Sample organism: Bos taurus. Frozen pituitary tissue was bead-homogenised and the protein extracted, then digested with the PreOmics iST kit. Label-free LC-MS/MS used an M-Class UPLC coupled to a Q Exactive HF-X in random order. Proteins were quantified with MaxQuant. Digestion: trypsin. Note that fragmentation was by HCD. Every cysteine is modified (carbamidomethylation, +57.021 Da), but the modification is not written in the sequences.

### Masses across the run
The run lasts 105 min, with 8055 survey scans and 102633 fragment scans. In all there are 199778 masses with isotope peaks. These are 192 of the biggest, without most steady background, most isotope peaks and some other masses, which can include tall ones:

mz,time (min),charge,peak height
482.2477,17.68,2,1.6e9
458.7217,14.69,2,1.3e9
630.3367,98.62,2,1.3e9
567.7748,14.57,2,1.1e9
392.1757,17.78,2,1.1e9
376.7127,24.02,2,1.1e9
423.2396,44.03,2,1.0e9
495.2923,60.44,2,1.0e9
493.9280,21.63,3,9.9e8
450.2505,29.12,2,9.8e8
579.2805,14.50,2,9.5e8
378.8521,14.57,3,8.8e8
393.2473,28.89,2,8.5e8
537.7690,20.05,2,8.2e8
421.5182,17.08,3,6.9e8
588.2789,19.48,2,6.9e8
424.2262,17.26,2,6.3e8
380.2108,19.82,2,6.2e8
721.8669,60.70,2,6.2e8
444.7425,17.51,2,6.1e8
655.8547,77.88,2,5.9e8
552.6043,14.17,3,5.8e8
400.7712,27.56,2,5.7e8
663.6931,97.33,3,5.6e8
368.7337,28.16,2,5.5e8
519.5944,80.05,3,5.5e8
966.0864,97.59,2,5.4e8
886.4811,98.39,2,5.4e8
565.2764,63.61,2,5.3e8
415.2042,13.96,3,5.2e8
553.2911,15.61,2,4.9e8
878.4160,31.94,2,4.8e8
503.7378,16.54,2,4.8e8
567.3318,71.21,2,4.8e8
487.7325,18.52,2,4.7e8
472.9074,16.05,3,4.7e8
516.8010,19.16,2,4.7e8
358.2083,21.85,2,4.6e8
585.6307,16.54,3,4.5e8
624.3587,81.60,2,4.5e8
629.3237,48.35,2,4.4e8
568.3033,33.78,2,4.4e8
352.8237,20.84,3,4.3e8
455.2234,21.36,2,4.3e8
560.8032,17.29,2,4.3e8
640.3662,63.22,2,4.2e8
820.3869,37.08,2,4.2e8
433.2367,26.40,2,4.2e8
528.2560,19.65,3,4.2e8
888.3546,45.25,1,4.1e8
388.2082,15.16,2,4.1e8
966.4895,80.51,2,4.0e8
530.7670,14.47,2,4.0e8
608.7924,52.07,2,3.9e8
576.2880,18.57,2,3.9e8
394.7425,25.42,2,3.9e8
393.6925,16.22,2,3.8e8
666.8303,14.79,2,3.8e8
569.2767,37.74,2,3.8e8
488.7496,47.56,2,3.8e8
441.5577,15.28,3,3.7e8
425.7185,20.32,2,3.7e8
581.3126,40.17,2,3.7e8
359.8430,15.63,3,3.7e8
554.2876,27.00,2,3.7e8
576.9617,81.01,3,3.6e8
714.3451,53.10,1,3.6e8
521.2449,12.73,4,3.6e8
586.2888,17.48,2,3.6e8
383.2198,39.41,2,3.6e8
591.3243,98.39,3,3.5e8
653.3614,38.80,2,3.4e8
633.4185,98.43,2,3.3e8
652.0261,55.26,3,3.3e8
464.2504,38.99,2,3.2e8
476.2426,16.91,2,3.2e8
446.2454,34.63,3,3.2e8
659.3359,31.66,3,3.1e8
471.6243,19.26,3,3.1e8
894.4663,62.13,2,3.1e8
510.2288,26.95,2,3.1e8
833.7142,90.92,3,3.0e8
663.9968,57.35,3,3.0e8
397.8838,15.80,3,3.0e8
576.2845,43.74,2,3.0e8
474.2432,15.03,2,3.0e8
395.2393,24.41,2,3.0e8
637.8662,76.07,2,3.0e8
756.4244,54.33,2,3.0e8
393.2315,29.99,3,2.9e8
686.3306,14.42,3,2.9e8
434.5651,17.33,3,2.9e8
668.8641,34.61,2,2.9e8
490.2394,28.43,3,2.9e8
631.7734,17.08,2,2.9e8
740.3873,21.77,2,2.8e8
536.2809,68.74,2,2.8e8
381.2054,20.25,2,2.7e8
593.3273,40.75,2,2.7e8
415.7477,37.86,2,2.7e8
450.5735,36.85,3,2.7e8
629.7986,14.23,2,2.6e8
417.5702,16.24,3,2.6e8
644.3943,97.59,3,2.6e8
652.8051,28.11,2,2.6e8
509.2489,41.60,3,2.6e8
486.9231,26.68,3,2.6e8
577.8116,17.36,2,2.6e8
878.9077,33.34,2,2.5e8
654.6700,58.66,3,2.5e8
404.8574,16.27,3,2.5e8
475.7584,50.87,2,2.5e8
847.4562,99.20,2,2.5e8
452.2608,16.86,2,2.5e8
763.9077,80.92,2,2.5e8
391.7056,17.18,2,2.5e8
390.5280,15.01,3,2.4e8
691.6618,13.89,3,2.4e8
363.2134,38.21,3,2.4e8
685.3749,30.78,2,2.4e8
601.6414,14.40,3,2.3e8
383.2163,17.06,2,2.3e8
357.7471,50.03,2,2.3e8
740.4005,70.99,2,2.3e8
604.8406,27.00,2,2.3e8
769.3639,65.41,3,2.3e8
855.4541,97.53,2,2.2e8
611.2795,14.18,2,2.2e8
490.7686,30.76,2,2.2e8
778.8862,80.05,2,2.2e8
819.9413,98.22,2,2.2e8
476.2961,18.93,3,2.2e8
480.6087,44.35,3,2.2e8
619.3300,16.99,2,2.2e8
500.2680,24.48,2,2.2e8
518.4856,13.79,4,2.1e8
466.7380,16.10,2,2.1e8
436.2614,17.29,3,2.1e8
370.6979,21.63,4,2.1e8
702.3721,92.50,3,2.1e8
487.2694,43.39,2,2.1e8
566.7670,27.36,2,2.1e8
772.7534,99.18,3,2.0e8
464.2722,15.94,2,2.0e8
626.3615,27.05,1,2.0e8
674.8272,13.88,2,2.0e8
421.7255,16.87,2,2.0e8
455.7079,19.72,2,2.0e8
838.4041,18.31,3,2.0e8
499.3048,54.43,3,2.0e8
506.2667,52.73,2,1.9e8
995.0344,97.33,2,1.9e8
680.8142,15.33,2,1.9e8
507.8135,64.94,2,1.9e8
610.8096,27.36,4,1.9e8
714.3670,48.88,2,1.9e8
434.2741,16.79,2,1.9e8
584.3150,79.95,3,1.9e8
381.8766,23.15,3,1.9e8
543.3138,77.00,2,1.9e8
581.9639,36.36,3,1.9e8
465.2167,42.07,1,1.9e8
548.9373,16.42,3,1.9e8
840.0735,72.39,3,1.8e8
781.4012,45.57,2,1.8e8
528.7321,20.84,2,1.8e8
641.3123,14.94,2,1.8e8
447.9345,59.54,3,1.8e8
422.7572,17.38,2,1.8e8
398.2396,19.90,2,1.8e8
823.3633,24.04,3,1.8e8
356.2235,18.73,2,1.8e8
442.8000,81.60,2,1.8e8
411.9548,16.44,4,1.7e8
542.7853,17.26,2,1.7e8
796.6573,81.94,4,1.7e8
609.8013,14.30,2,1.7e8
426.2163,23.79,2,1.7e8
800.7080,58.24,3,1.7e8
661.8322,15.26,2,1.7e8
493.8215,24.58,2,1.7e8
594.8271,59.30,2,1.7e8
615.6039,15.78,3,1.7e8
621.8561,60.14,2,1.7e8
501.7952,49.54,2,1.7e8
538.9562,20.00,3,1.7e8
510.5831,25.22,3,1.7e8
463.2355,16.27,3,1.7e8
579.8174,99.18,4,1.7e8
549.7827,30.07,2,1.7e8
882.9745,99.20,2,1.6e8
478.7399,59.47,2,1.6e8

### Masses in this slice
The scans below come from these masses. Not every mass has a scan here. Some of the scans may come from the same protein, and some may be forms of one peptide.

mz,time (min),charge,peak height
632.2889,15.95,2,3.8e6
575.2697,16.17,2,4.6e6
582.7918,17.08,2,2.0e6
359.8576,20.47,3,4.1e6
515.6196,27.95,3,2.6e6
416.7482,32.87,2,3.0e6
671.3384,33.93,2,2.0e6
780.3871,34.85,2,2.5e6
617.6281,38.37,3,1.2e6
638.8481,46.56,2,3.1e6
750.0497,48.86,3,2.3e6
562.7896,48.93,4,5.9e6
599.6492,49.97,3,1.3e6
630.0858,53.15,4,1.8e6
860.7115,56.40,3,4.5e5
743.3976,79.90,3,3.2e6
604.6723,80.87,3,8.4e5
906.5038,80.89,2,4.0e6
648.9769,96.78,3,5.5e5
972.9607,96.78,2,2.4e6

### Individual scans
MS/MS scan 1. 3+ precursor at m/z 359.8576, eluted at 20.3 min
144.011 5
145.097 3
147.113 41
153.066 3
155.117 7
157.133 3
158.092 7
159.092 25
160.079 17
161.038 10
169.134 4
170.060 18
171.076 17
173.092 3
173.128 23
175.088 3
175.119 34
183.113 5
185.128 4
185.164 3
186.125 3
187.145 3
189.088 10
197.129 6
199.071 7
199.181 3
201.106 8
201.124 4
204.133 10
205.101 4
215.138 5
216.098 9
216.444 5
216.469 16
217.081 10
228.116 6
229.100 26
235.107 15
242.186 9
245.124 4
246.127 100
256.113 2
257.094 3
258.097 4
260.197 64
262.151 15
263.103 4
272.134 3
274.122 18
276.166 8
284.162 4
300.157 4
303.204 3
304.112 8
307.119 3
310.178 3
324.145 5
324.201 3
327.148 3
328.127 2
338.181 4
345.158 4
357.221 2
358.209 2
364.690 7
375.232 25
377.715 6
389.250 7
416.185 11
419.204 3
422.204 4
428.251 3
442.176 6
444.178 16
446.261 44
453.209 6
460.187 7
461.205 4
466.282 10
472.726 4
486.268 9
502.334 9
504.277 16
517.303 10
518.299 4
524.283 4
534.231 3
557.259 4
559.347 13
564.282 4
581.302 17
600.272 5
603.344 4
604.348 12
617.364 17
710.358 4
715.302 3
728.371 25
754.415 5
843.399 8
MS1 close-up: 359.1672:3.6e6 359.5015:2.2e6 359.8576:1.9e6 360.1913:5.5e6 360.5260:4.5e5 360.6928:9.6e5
Explained peaks: 175.119 y1; 159.092 immonium W; 375.232 y3; 617.364 y5; 504.277 y4; 262.151 y2; 486.268 y4-H2O; 158.092 y1-NH3; 377.715 y6²⁺; 754.415 y6; 324.145 b2; 461.205 b3; 245.124 y2-NH3; 358.209 y3-NH3; 357.221 y3-H2O
Hits:
1. WHHLELSR: 0.99
From: Agrin (AGRN, A0A3Q1LTY7)

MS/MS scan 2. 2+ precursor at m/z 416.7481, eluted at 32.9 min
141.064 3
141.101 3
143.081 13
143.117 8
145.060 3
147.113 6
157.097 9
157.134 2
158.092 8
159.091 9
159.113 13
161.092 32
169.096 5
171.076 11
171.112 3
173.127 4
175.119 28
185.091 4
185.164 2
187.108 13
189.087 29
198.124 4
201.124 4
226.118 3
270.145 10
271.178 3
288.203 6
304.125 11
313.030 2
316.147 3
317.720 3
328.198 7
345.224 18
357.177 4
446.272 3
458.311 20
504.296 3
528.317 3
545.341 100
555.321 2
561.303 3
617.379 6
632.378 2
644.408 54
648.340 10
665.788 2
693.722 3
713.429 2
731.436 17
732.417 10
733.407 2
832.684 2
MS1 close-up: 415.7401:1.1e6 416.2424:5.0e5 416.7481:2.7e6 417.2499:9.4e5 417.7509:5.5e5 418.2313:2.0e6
Explained peaks: 545.341 y5; 644.408 y6; 161.092 a2; 189.087 b2; 175.119 y1; 458.311 y4; 345.224 y3; 731.436 y7; 159.113 int SV-CO; 187.108 int SV; 171.076 b2-H2O; 270.145 b3-H2O; 143.117 int IG-CO; 158.092 y1-NH3; 328.198 y3-NH3; 288.203 y2; 169.096 int SV-H2O; 201.124 int SI; 357.177 b4-H2O; 173.127 int SI-CO; 528.317 y5-NH3; 171.112 int IG; 271.178 y2-NH3; 713.429 y7-H2O
Hits:
1. TSVSIGLR: 0.90
2. TSVSLGLR: 0.05
From: Agrin (AGRN, A0A3Q1LTY7)

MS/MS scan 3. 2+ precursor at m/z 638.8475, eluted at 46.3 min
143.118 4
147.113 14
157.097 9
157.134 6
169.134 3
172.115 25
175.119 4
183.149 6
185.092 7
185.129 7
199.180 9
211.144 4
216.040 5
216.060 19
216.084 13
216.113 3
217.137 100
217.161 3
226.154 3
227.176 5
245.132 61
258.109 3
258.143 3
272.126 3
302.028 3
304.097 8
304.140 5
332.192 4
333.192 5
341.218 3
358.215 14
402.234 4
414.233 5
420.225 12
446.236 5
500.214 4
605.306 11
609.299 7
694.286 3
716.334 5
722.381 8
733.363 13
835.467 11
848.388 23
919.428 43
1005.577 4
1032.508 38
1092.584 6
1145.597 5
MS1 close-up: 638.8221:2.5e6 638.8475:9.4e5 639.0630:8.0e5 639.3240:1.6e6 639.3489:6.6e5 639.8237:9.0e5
Explained peaks: 147.113 y1; 835.467 y7; 157.097 a2; 722.381 y6; 185.092 b2; 609.299 y5; 446.236 y4; 1005.577 y9; 332.192 y3; 272.126 b3; 258.143 y2-NH3
Hits:
1. SPSGLLLYNGQK: 0.90
From: Agrin (AGRN, A0A3Q1LTY7)

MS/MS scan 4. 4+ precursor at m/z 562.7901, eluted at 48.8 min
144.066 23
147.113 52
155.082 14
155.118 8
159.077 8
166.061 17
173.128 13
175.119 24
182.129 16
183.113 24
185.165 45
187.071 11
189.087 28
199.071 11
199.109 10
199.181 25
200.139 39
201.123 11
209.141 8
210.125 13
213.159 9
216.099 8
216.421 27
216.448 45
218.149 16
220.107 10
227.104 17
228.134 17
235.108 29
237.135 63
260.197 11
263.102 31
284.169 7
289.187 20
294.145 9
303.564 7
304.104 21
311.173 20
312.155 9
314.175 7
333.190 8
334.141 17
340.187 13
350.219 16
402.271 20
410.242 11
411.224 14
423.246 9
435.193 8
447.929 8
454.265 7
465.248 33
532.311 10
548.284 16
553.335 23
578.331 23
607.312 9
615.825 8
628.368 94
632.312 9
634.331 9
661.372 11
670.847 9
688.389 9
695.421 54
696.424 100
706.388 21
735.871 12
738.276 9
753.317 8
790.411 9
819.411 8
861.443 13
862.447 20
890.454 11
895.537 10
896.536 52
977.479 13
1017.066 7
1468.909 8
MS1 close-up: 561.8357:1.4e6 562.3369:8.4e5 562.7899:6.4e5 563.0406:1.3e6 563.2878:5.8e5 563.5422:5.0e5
Explained peaks: 628.368 y6; 237.135 b2; 147.113 y1; 200.139 y2-H2O; 465.248 b4; 578.331 b5; 706.388 b6; 402.271 y4; 289.187 y3; 350.219 b3; 218.149 y2; 411.224 int PEIA; 340.187 int PEI; 201.123 y2-NH3; 209.141 a2
Hits:
1. VHLDIQVGEHTNNYPEIAAK: 0.99
From: TMED4 protein (TMED4, A4FV10)

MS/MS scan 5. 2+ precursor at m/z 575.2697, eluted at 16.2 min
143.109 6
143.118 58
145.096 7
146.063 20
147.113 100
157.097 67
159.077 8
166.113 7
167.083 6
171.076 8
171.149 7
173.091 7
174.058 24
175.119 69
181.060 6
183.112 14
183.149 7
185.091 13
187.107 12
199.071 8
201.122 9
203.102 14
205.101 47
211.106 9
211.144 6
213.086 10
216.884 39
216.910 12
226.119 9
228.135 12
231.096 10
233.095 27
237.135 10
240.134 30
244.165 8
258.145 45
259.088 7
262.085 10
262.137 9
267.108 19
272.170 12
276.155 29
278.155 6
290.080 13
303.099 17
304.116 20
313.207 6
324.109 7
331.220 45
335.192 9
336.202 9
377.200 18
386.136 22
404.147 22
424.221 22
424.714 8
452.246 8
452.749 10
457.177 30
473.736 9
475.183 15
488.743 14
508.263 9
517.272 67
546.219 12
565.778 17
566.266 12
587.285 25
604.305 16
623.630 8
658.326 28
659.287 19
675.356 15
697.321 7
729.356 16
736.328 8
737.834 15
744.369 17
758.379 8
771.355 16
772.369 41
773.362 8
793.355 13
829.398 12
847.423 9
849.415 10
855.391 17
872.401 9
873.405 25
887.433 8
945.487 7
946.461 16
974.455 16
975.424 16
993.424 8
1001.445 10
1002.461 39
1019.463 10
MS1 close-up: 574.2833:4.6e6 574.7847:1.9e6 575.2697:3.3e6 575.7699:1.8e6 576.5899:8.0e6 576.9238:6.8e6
Explained peaks: 175.119 y1; 331.220 y2; 457.177 b4-H2O; 658.326 y6-NH3; 587.285 y5-NH3; 174.058 b1; 424.221 y8²⁺; 386.136 b3-H2O; 404.147 b3; 146.063 a1; 303.099 b2; 729.356 y7-NH3; 604.305 y5; 975.424 b9; 475.183 b4; 675.356 y6; 488.743 y9²⁺; 566.266 parent-H2O²⁺; 546.219 b5; 847.423 y8; 313.207 y2-H2O
Hits:
1. [Acetyl]-METAAGSERR: 0.99
From: Transmembrane protein 163 (TMEM163, A6QQX9)

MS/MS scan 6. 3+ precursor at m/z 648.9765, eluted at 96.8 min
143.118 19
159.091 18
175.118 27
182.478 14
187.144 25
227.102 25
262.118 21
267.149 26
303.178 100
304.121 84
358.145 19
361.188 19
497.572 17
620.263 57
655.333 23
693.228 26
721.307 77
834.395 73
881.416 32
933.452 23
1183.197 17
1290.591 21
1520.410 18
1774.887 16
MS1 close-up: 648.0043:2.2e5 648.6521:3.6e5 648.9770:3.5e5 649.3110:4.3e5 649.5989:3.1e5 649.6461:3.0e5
Explained peaks: 303.178 y2; 721.307 y6; 834.395 y7; 620.263 y5; 881.416 b8; 175.118 y1; 267.149 a2; 227.102 int PE; 655.333 b6; 933.452 y8; 1290.591 y11; 262.118 int FGG; 361.188 int GGFV
Hits:
1. FFGGFVPEMVLTSDDQR: 0.99
From: Methionine--tRNA ligase, cytoplasmic (MARS1, Q2T9L8)

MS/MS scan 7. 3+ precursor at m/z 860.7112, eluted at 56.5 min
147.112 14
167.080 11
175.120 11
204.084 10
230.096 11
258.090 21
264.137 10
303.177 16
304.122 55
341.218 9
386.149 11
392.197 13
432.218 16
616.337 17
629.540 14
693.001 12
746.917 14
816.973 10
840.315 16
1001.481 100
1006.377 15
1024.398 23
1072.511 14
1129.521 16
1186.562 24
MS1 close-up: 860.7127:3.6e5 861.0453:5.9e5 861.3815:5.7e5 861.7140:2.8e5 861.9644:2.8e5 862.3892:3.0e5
Explained peaks: 1001.481 y9; 1186.562 y12; 1024.398 b9; 258.090 int PC; 616.337 y6; 303.177 y3; 840.315 b7; 1129.521 y11; 432.218 y4; 1006.377 b9-H2O; 1072.511 y10; 175.120 y1; 386.149 int PCQ; 230.096 int PC-CO
Hits:
1. CGDHPCLPSPCLGGAPCQALEAGR: 0.90
From: Agrin (AGRN, A0A3Q1LTY7)

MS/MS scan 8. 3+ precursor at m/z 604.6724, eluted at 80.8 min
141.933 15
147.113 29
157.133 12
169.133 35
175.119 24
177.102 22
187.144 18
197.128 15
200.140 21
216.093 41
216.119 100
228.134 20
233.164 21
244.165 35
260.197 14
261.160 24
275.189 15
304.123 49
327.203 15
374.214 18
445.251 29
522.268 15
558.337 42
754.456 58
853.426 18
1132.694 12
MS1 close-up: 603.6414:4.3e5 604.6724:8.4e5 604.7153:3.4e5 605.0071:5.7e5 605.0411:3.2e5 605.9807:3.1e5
Explained peaks: 754.456 y8; 558.337 y6; 445.251 y5; 261.160 b2; 175.119 y1; 233.164 a2; 374.214 y4; 327.203 int LAAA
Hits:
1. LFVSEGAPGSLPVLAAAGR: 0.90
From: Methionine--tRNA ligase, cytoplasmic (MARS1, Q2T9L8)

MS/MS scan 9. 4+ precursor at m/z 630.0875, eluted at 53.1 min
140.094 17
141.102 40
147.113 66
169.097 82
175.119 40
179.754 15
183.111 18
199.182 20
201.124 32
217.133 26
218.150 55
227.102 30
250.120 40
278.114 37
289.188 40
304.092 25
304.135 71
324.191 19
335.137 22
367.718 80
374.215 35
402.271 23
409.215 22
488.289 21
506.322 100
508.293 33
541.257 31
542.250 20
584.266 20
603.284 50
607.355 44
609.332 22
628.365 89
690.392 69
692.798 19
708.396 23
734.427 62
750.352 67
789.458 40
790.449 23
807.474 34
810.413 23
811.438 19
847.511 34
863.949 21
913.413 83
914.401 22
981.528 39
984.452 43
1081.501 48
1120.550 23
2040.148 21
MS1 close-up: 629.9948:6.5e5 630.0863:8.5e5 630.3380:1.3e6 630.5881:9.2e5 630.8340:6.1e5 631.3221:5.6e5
Relative to scan 4, this peptide measures about 269.19 Da heavier. Shared peaks include that scan's y1, y2, y3, y4 and y6. Shifted by that mass: scan 4's b2 to 506.322 (b4 here), b4 to 734.427 (b6 here), b5 to 847.511 (b7 here).
Explained peaks: 506.322 b4; 628.365 y6; 367.718 b6²⁺; 147.113 y1; 734.427 b6; 218.150 y2; 289.188 y3; 847.511 b7; 201.124 y2-NH3; 402.271 y4; 1120.550 y10; 488.289 b8²⁺; 863.949 b15²⁺
Hits:
1. LRVHLDIQVGEHTNNYPEIAAK: 0.99
From: TMED4 protein (TMED4, A4FV10)

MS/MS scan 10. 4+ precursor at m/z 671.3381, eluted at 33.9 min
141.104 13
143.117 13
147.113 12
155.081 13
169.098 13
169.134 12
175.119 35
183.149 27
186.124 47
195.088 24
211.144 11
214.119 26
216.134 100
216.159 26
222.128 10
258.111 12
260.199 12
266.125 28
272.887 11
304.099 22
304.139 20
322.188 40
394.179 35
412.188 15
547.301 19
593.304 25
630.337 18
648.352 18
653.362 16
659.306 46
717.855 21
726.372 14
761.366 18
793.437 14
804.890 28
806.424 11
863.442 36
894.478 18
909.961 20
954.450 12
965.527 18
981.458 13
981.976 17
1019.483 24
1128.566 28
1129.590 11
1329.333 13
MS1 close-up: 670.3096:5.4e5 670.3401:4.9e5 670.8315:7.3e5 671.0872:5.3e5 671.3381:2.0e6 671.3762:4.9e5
Explained peaks: 659.306 y5; 863.442 b10; 394.179 y6²⁺; 175.119 y1; 266.125 b3; 804.890 y14²⁺; 195.088 b2; 717.855 y12²⁺; 909.961 y16²⁺; 547.301 b6; 648.352 b7; 761.366 y13²⁺; 630.337 b7-H2O; 981.976 y18²⁺; 981.458 y8; 806.424 b9
Hits:
1. GHAPLATASGPLSSPAREPPQPEEER as its M+1 isotope: 0.99
From: Transmembrane protein 163 (TMEM163, A6QQX9)

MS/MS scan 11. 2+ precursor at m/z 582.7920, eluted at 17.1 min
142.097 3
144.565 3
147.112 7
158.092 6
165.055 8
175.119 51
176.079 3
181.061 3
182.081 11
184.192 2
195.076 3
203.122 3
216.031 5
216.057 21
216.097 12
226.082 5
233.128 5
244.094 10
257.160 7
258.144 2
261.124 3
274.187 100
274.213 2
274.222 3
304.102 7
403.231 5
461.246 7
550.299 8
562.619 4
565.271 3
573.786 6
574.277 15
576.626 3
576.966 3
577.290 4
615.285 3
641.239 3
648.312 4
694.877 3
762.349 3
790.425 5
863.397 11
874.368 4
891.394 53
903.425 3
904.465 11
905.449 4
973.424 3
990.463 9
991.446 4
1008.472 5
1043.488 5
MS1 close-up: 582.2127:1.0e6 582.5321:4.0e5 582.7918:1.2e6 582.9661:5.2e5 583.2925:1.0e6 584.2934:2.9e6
Explained peaks: nothing assigned
Hits: no reliable match

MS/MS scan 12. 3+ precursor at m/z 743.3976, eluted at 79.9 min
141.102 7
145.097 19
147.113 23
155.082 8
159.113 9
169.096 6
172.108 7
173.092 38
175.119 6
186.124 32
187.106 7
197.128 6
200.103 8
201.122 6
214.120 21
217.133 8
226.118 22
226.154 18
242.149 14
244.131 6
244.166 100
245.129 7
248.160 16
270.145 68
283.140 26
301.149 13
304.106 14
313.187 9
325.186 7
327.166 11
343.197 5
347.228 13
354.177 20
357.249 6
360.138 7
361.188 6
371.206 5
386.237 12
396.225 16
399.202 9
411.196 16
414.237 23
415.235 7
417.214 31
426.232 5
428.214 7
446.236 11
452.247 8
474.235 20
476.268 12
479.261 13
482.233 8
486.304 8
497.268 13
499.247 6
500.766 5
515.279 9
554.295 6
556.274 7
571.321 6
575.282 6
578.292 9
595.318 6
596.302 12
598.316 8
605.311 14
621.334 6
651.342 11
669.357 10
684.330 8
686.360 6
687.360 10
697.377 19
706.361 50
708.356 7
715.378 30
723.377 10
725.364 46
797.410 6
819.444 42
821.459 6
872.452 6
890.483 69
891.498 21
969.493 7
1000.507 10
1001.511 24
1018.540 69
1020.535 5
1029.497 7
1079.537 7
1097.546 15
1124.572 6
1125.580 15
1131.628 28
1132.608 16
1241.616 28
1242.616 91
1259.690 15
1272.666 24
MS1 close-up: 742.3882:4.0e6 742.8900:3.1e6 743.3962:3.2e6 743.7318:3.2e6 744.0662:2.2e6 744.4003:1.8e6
Explained peaks: 890.483 y8; 1018.540 y9; 706.361 y6; 819.444 y7; 173.092 b2; 1131.628 y10; 283.140 b4-H2O; 1001.511 y9-NH3; 147.113 y1; 414.237 b5; 226.118 b3-H2O; 354.177 int PQQ; 145.097 a2; 248.160 y2; 411.196 int GPQQ; 396.225 b5-H2O; 1259.690 y11; 1097.546 b12; 605.311 y5; 242.149 int AGL; 497.268 b6-H2O; 347.228 y3; 301.149 b4; 386.237 a5; 476.268 y4; 327.166 int TAGP; 669.357 b8-H2O; 687.360 b8; 515.279 b6; 313.187 int IQA; 598.316 b7-H2O; 155.082 b2-H2O; 200.103 int AAG; 969.493 b11; 1079.537 b12-H2O; 360.138 int TEE; 595.318 int PQQIQ; 244.131 b3; 621.334 y11-H2O²⁺; 500.766 y9-H2O²⁺; 343.197 int AGLT
Hits:
1. TAAGLTTAGPQQIQALTEEVTK: 0.99
From: Methionine--tRNA ligase, cytoplasmic (MARS1, Q2T9L8)

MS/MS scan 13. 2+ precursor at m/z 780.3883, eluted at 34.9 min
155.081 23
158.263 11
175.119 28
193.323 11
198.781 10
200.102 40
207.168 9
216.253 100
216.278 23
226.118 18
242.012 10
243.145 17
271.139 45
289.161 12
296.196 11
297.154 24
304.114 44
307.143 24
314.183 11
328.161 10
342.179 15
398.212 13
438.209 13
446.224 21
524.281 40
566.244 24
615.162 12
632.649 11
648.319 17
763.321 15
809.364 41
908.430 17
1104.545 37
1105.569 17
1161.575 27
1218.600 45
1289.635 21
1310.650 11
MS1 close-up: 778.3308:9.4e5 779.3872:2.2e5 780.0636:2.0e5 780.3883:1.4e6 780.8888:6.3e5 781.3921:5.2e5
Explained peaks: 1218.600 y12; 271.139 b4; 809.364 y7; 200.102 b3; 1104.545 y10; 1161.575 y11; 307.143 y2; 566.244 y4; 1289.635 y13; 243.145 a4; 908.430 y8; 342.179 b5; 438.209 b7-H2O; 314.183 a5; 296.196 int PVV
Hits:
1. AGAAAGGPVVSGVCVCK: 0.99
From: Insulin-like growth factor-binding protein 7 (IGFBP7, F1MPP2)

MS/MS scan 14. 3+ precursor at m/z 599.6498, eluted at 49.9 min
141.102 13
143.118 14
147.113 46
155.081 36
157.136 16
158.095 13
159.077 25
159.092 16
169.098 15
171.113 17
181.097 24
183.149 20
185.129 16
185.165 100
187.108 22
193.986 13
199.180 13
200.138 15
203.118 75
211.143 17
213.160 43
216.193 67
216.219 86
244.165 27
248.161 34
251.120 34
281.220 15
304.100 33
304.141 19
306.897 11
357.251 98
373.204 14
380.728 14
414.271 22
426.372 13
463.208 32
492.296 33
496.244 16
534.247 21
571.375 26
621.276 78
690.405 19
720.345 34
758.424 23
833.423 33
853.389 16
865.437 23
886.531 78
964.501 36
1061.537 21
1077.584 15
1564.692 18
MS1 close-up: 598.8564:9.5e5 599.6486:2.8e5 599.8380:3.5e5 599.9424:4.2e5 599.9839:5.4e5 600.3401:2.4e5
Explained peaks: 185.165 a2; 621.276 y6; 213.160 b2; 964.501 b9; 720.345 y7; 833.423 y8; 463.208 y4; 865.437 b8; 1061.537 y10; 534.247 y5; 1077.584 b10; 158.095 y1-NH3
Hits:
1. LVEGLSHEVIVSAACGR: 0.99
From: Protein RCC2 (RCC2, A6QL85)

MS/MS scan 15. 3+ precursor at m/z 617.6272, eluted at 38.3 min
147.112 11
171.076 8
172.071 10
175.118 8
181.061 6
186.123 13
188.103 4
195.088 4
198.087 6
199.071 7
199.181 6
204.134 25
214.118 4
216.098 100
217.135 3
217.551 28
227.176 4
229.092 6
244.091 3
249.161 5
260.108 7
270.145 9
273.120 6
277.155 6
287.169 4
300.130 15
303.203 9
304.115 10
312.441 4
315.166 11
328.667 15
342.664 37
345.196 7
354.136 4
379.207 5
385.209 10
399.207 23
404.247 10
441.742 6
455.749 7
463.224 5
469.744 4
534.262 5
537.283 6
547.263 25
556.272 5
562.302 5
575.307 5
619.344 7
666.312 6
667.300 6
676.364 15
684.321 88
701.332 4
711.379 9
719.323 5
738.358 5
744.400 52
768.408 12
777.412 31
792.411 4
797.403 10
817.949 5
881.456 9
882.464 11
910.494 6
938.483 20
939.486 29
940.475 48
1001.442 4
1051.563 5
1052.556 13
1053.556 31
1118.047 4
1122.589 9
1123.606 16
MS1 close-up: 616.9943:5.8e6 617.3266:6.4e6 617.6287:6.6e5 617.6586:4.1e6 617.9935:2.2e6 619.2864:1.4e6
Explained peaks: 216.098 a3; 684.321 b6; 342.664 b6²⁺; 938.483 y8; 147.112 y1; 667.300 b6-NH3; 666.312 b6-H2O; 575.307 y5; 738.358 y6; 469.744 y8²⁺; 244.091 b3
Hits:
1. AGDFHRNDSIYDALEK: 0.90
From: Bis(5'-adenosyl)-triphosphatase (FHIT, Q1KZG4)
Another precursor seems to contribute: QRFDHILYTGNTTVGK (3+), giving 204.134 y2; 303.203 y3; 404.247 y4; 547.263 b4; 619.344 y6; 676.364 y7; 777.412 y8; 797.403 b6; 910.494 b7; 940.475 y9; 1053.556 y10

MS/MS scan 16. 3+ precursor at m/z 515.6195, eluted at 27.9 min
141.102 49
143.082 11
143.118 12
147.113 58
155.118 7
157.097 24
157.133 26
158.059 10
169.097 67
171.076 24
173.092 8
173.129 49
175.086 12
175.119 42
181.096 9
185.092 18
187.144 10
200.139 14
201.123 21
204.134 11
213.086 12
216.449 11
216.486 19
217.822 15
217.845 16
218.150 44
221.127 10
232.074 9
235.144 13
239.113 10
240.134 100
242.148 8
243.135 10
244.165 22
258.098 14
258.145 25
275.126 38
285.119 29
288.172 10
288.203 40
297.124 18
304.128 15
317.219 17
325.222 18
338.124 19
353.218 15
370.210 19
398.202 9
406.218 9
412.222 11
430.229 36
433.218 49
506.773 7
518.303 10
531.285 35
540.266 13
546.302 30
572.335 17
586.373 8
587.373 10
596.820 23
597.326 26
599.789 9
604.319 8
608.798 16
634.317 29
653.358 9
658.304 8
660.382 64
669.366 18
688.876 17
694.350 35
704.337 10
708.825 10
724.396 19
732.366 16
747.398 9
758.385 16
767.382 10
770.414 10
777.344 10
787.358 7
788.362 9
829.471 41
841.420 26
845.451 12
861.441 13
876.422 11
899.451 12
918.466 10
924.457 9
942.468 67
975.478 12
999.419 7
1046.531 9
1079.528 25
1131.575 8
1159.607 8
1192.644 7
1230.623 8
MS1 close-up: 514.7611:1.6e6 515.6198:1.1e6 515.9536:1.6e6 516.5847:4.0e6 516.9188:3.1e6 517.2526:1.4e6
Explained peaks: 240.134 b3; 169.097 b2; 147.113 y1; 141.102 a2; 218.150 y2; 597.326 y11²⁺+i; 596.820 y11²⁺; 201.123 y2-NH3; 724.396 y14²⁺; 325.222 a4; 317.219 y3; 688.876 y13²⁺; 353.218 b4; 200.139 y2-H2O; 747.398 y7-H2O; 653.358 y12²⁺
Hits:
1. PAALPSSRGEYVVAK: 0.99
From: NADH dehydrogenase [ubiquinone] iron-sulfur protein 7, mitochondrial (NDUFS7, P42026)

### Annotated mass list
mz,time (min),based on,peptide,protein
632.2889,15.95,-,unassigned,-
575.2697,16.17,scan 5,[Acetyl]-METAAGSERR,TMEM163
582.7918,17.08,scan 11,unassigned,-
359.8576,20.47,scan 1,WHHLELSR,AGRN
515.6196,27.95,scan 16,PAALPSSRGEYVVAK,NDUFS7
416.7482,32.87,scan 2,TSVSIGLR,AGRN
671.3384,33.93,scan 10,GHAPLATASGPLSSPAREPPQPEEER as its M+1 isotope,TMEM163
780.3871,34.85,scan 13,AGAAAGGPVVSGVCVCK,IGFBP7
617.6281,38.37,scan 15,AGDFHRNDSIYDALEK,FHIT
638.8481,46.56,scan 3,SPSGLLLYNGQK,AGRN
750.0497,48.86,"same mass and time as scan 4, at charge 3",VHLDIQVGEHTNNYPEIAAK,TMED4
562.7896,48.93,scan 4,VHLDIQVGEHTNNYPEIAAK,TMED4
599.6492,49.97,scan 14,LVEGLSHEVIVSAACGR,RCC2
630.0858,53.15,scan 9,LRVHLDIQVGEHTNNYPEIAAK,TMED4
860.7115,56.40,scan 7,CGDHPCLPSPCLGGAPCQALEAGR,AGRN
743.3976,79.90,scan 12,TAAGLTTAGPQQIQALTEEVTK,MARS1
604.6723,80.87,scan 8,LFVSEGAPGSLPVLAAAGR,MARS1
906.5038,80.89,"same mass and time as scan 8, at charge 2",LFVSEGAPGSLPVLAAAGR,MARS1
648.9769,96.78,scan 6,FFGGFVPEMVLTSDDQR,MARS1
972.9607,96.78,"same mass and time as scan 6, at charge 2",FFGGFVPEMVLTSDDQR,MARS1

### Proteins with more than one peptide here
- Scans 1, 2, 3 and 7: 4 peptides of Agrin (AGRN, A0A3Q1LTY7). These scans cover residues 1477-1484, 1533-1540, 1571-1594 and 1695-1706 of its 2068 residues.
- Scans 4 and 9: 2 peptides of TMED4 protein (TMED4, A4FV10). These scans cover residues 143-164 of its 241 residues.
- Scans 5 and 10: 2 peptides of Transmembrane protein 163 (TMEM163, A6QQX9). These scans cover residues 1-10 and 23-48 of its 287 residues.
- Scans 6, 8 and 12: 3 peptides of Methionine--tRNA ligase, cytoplasmic (MARS1, Q2T9L8). These scans cover residues 3-21, 664-680 and 828-849 of its 898 residues.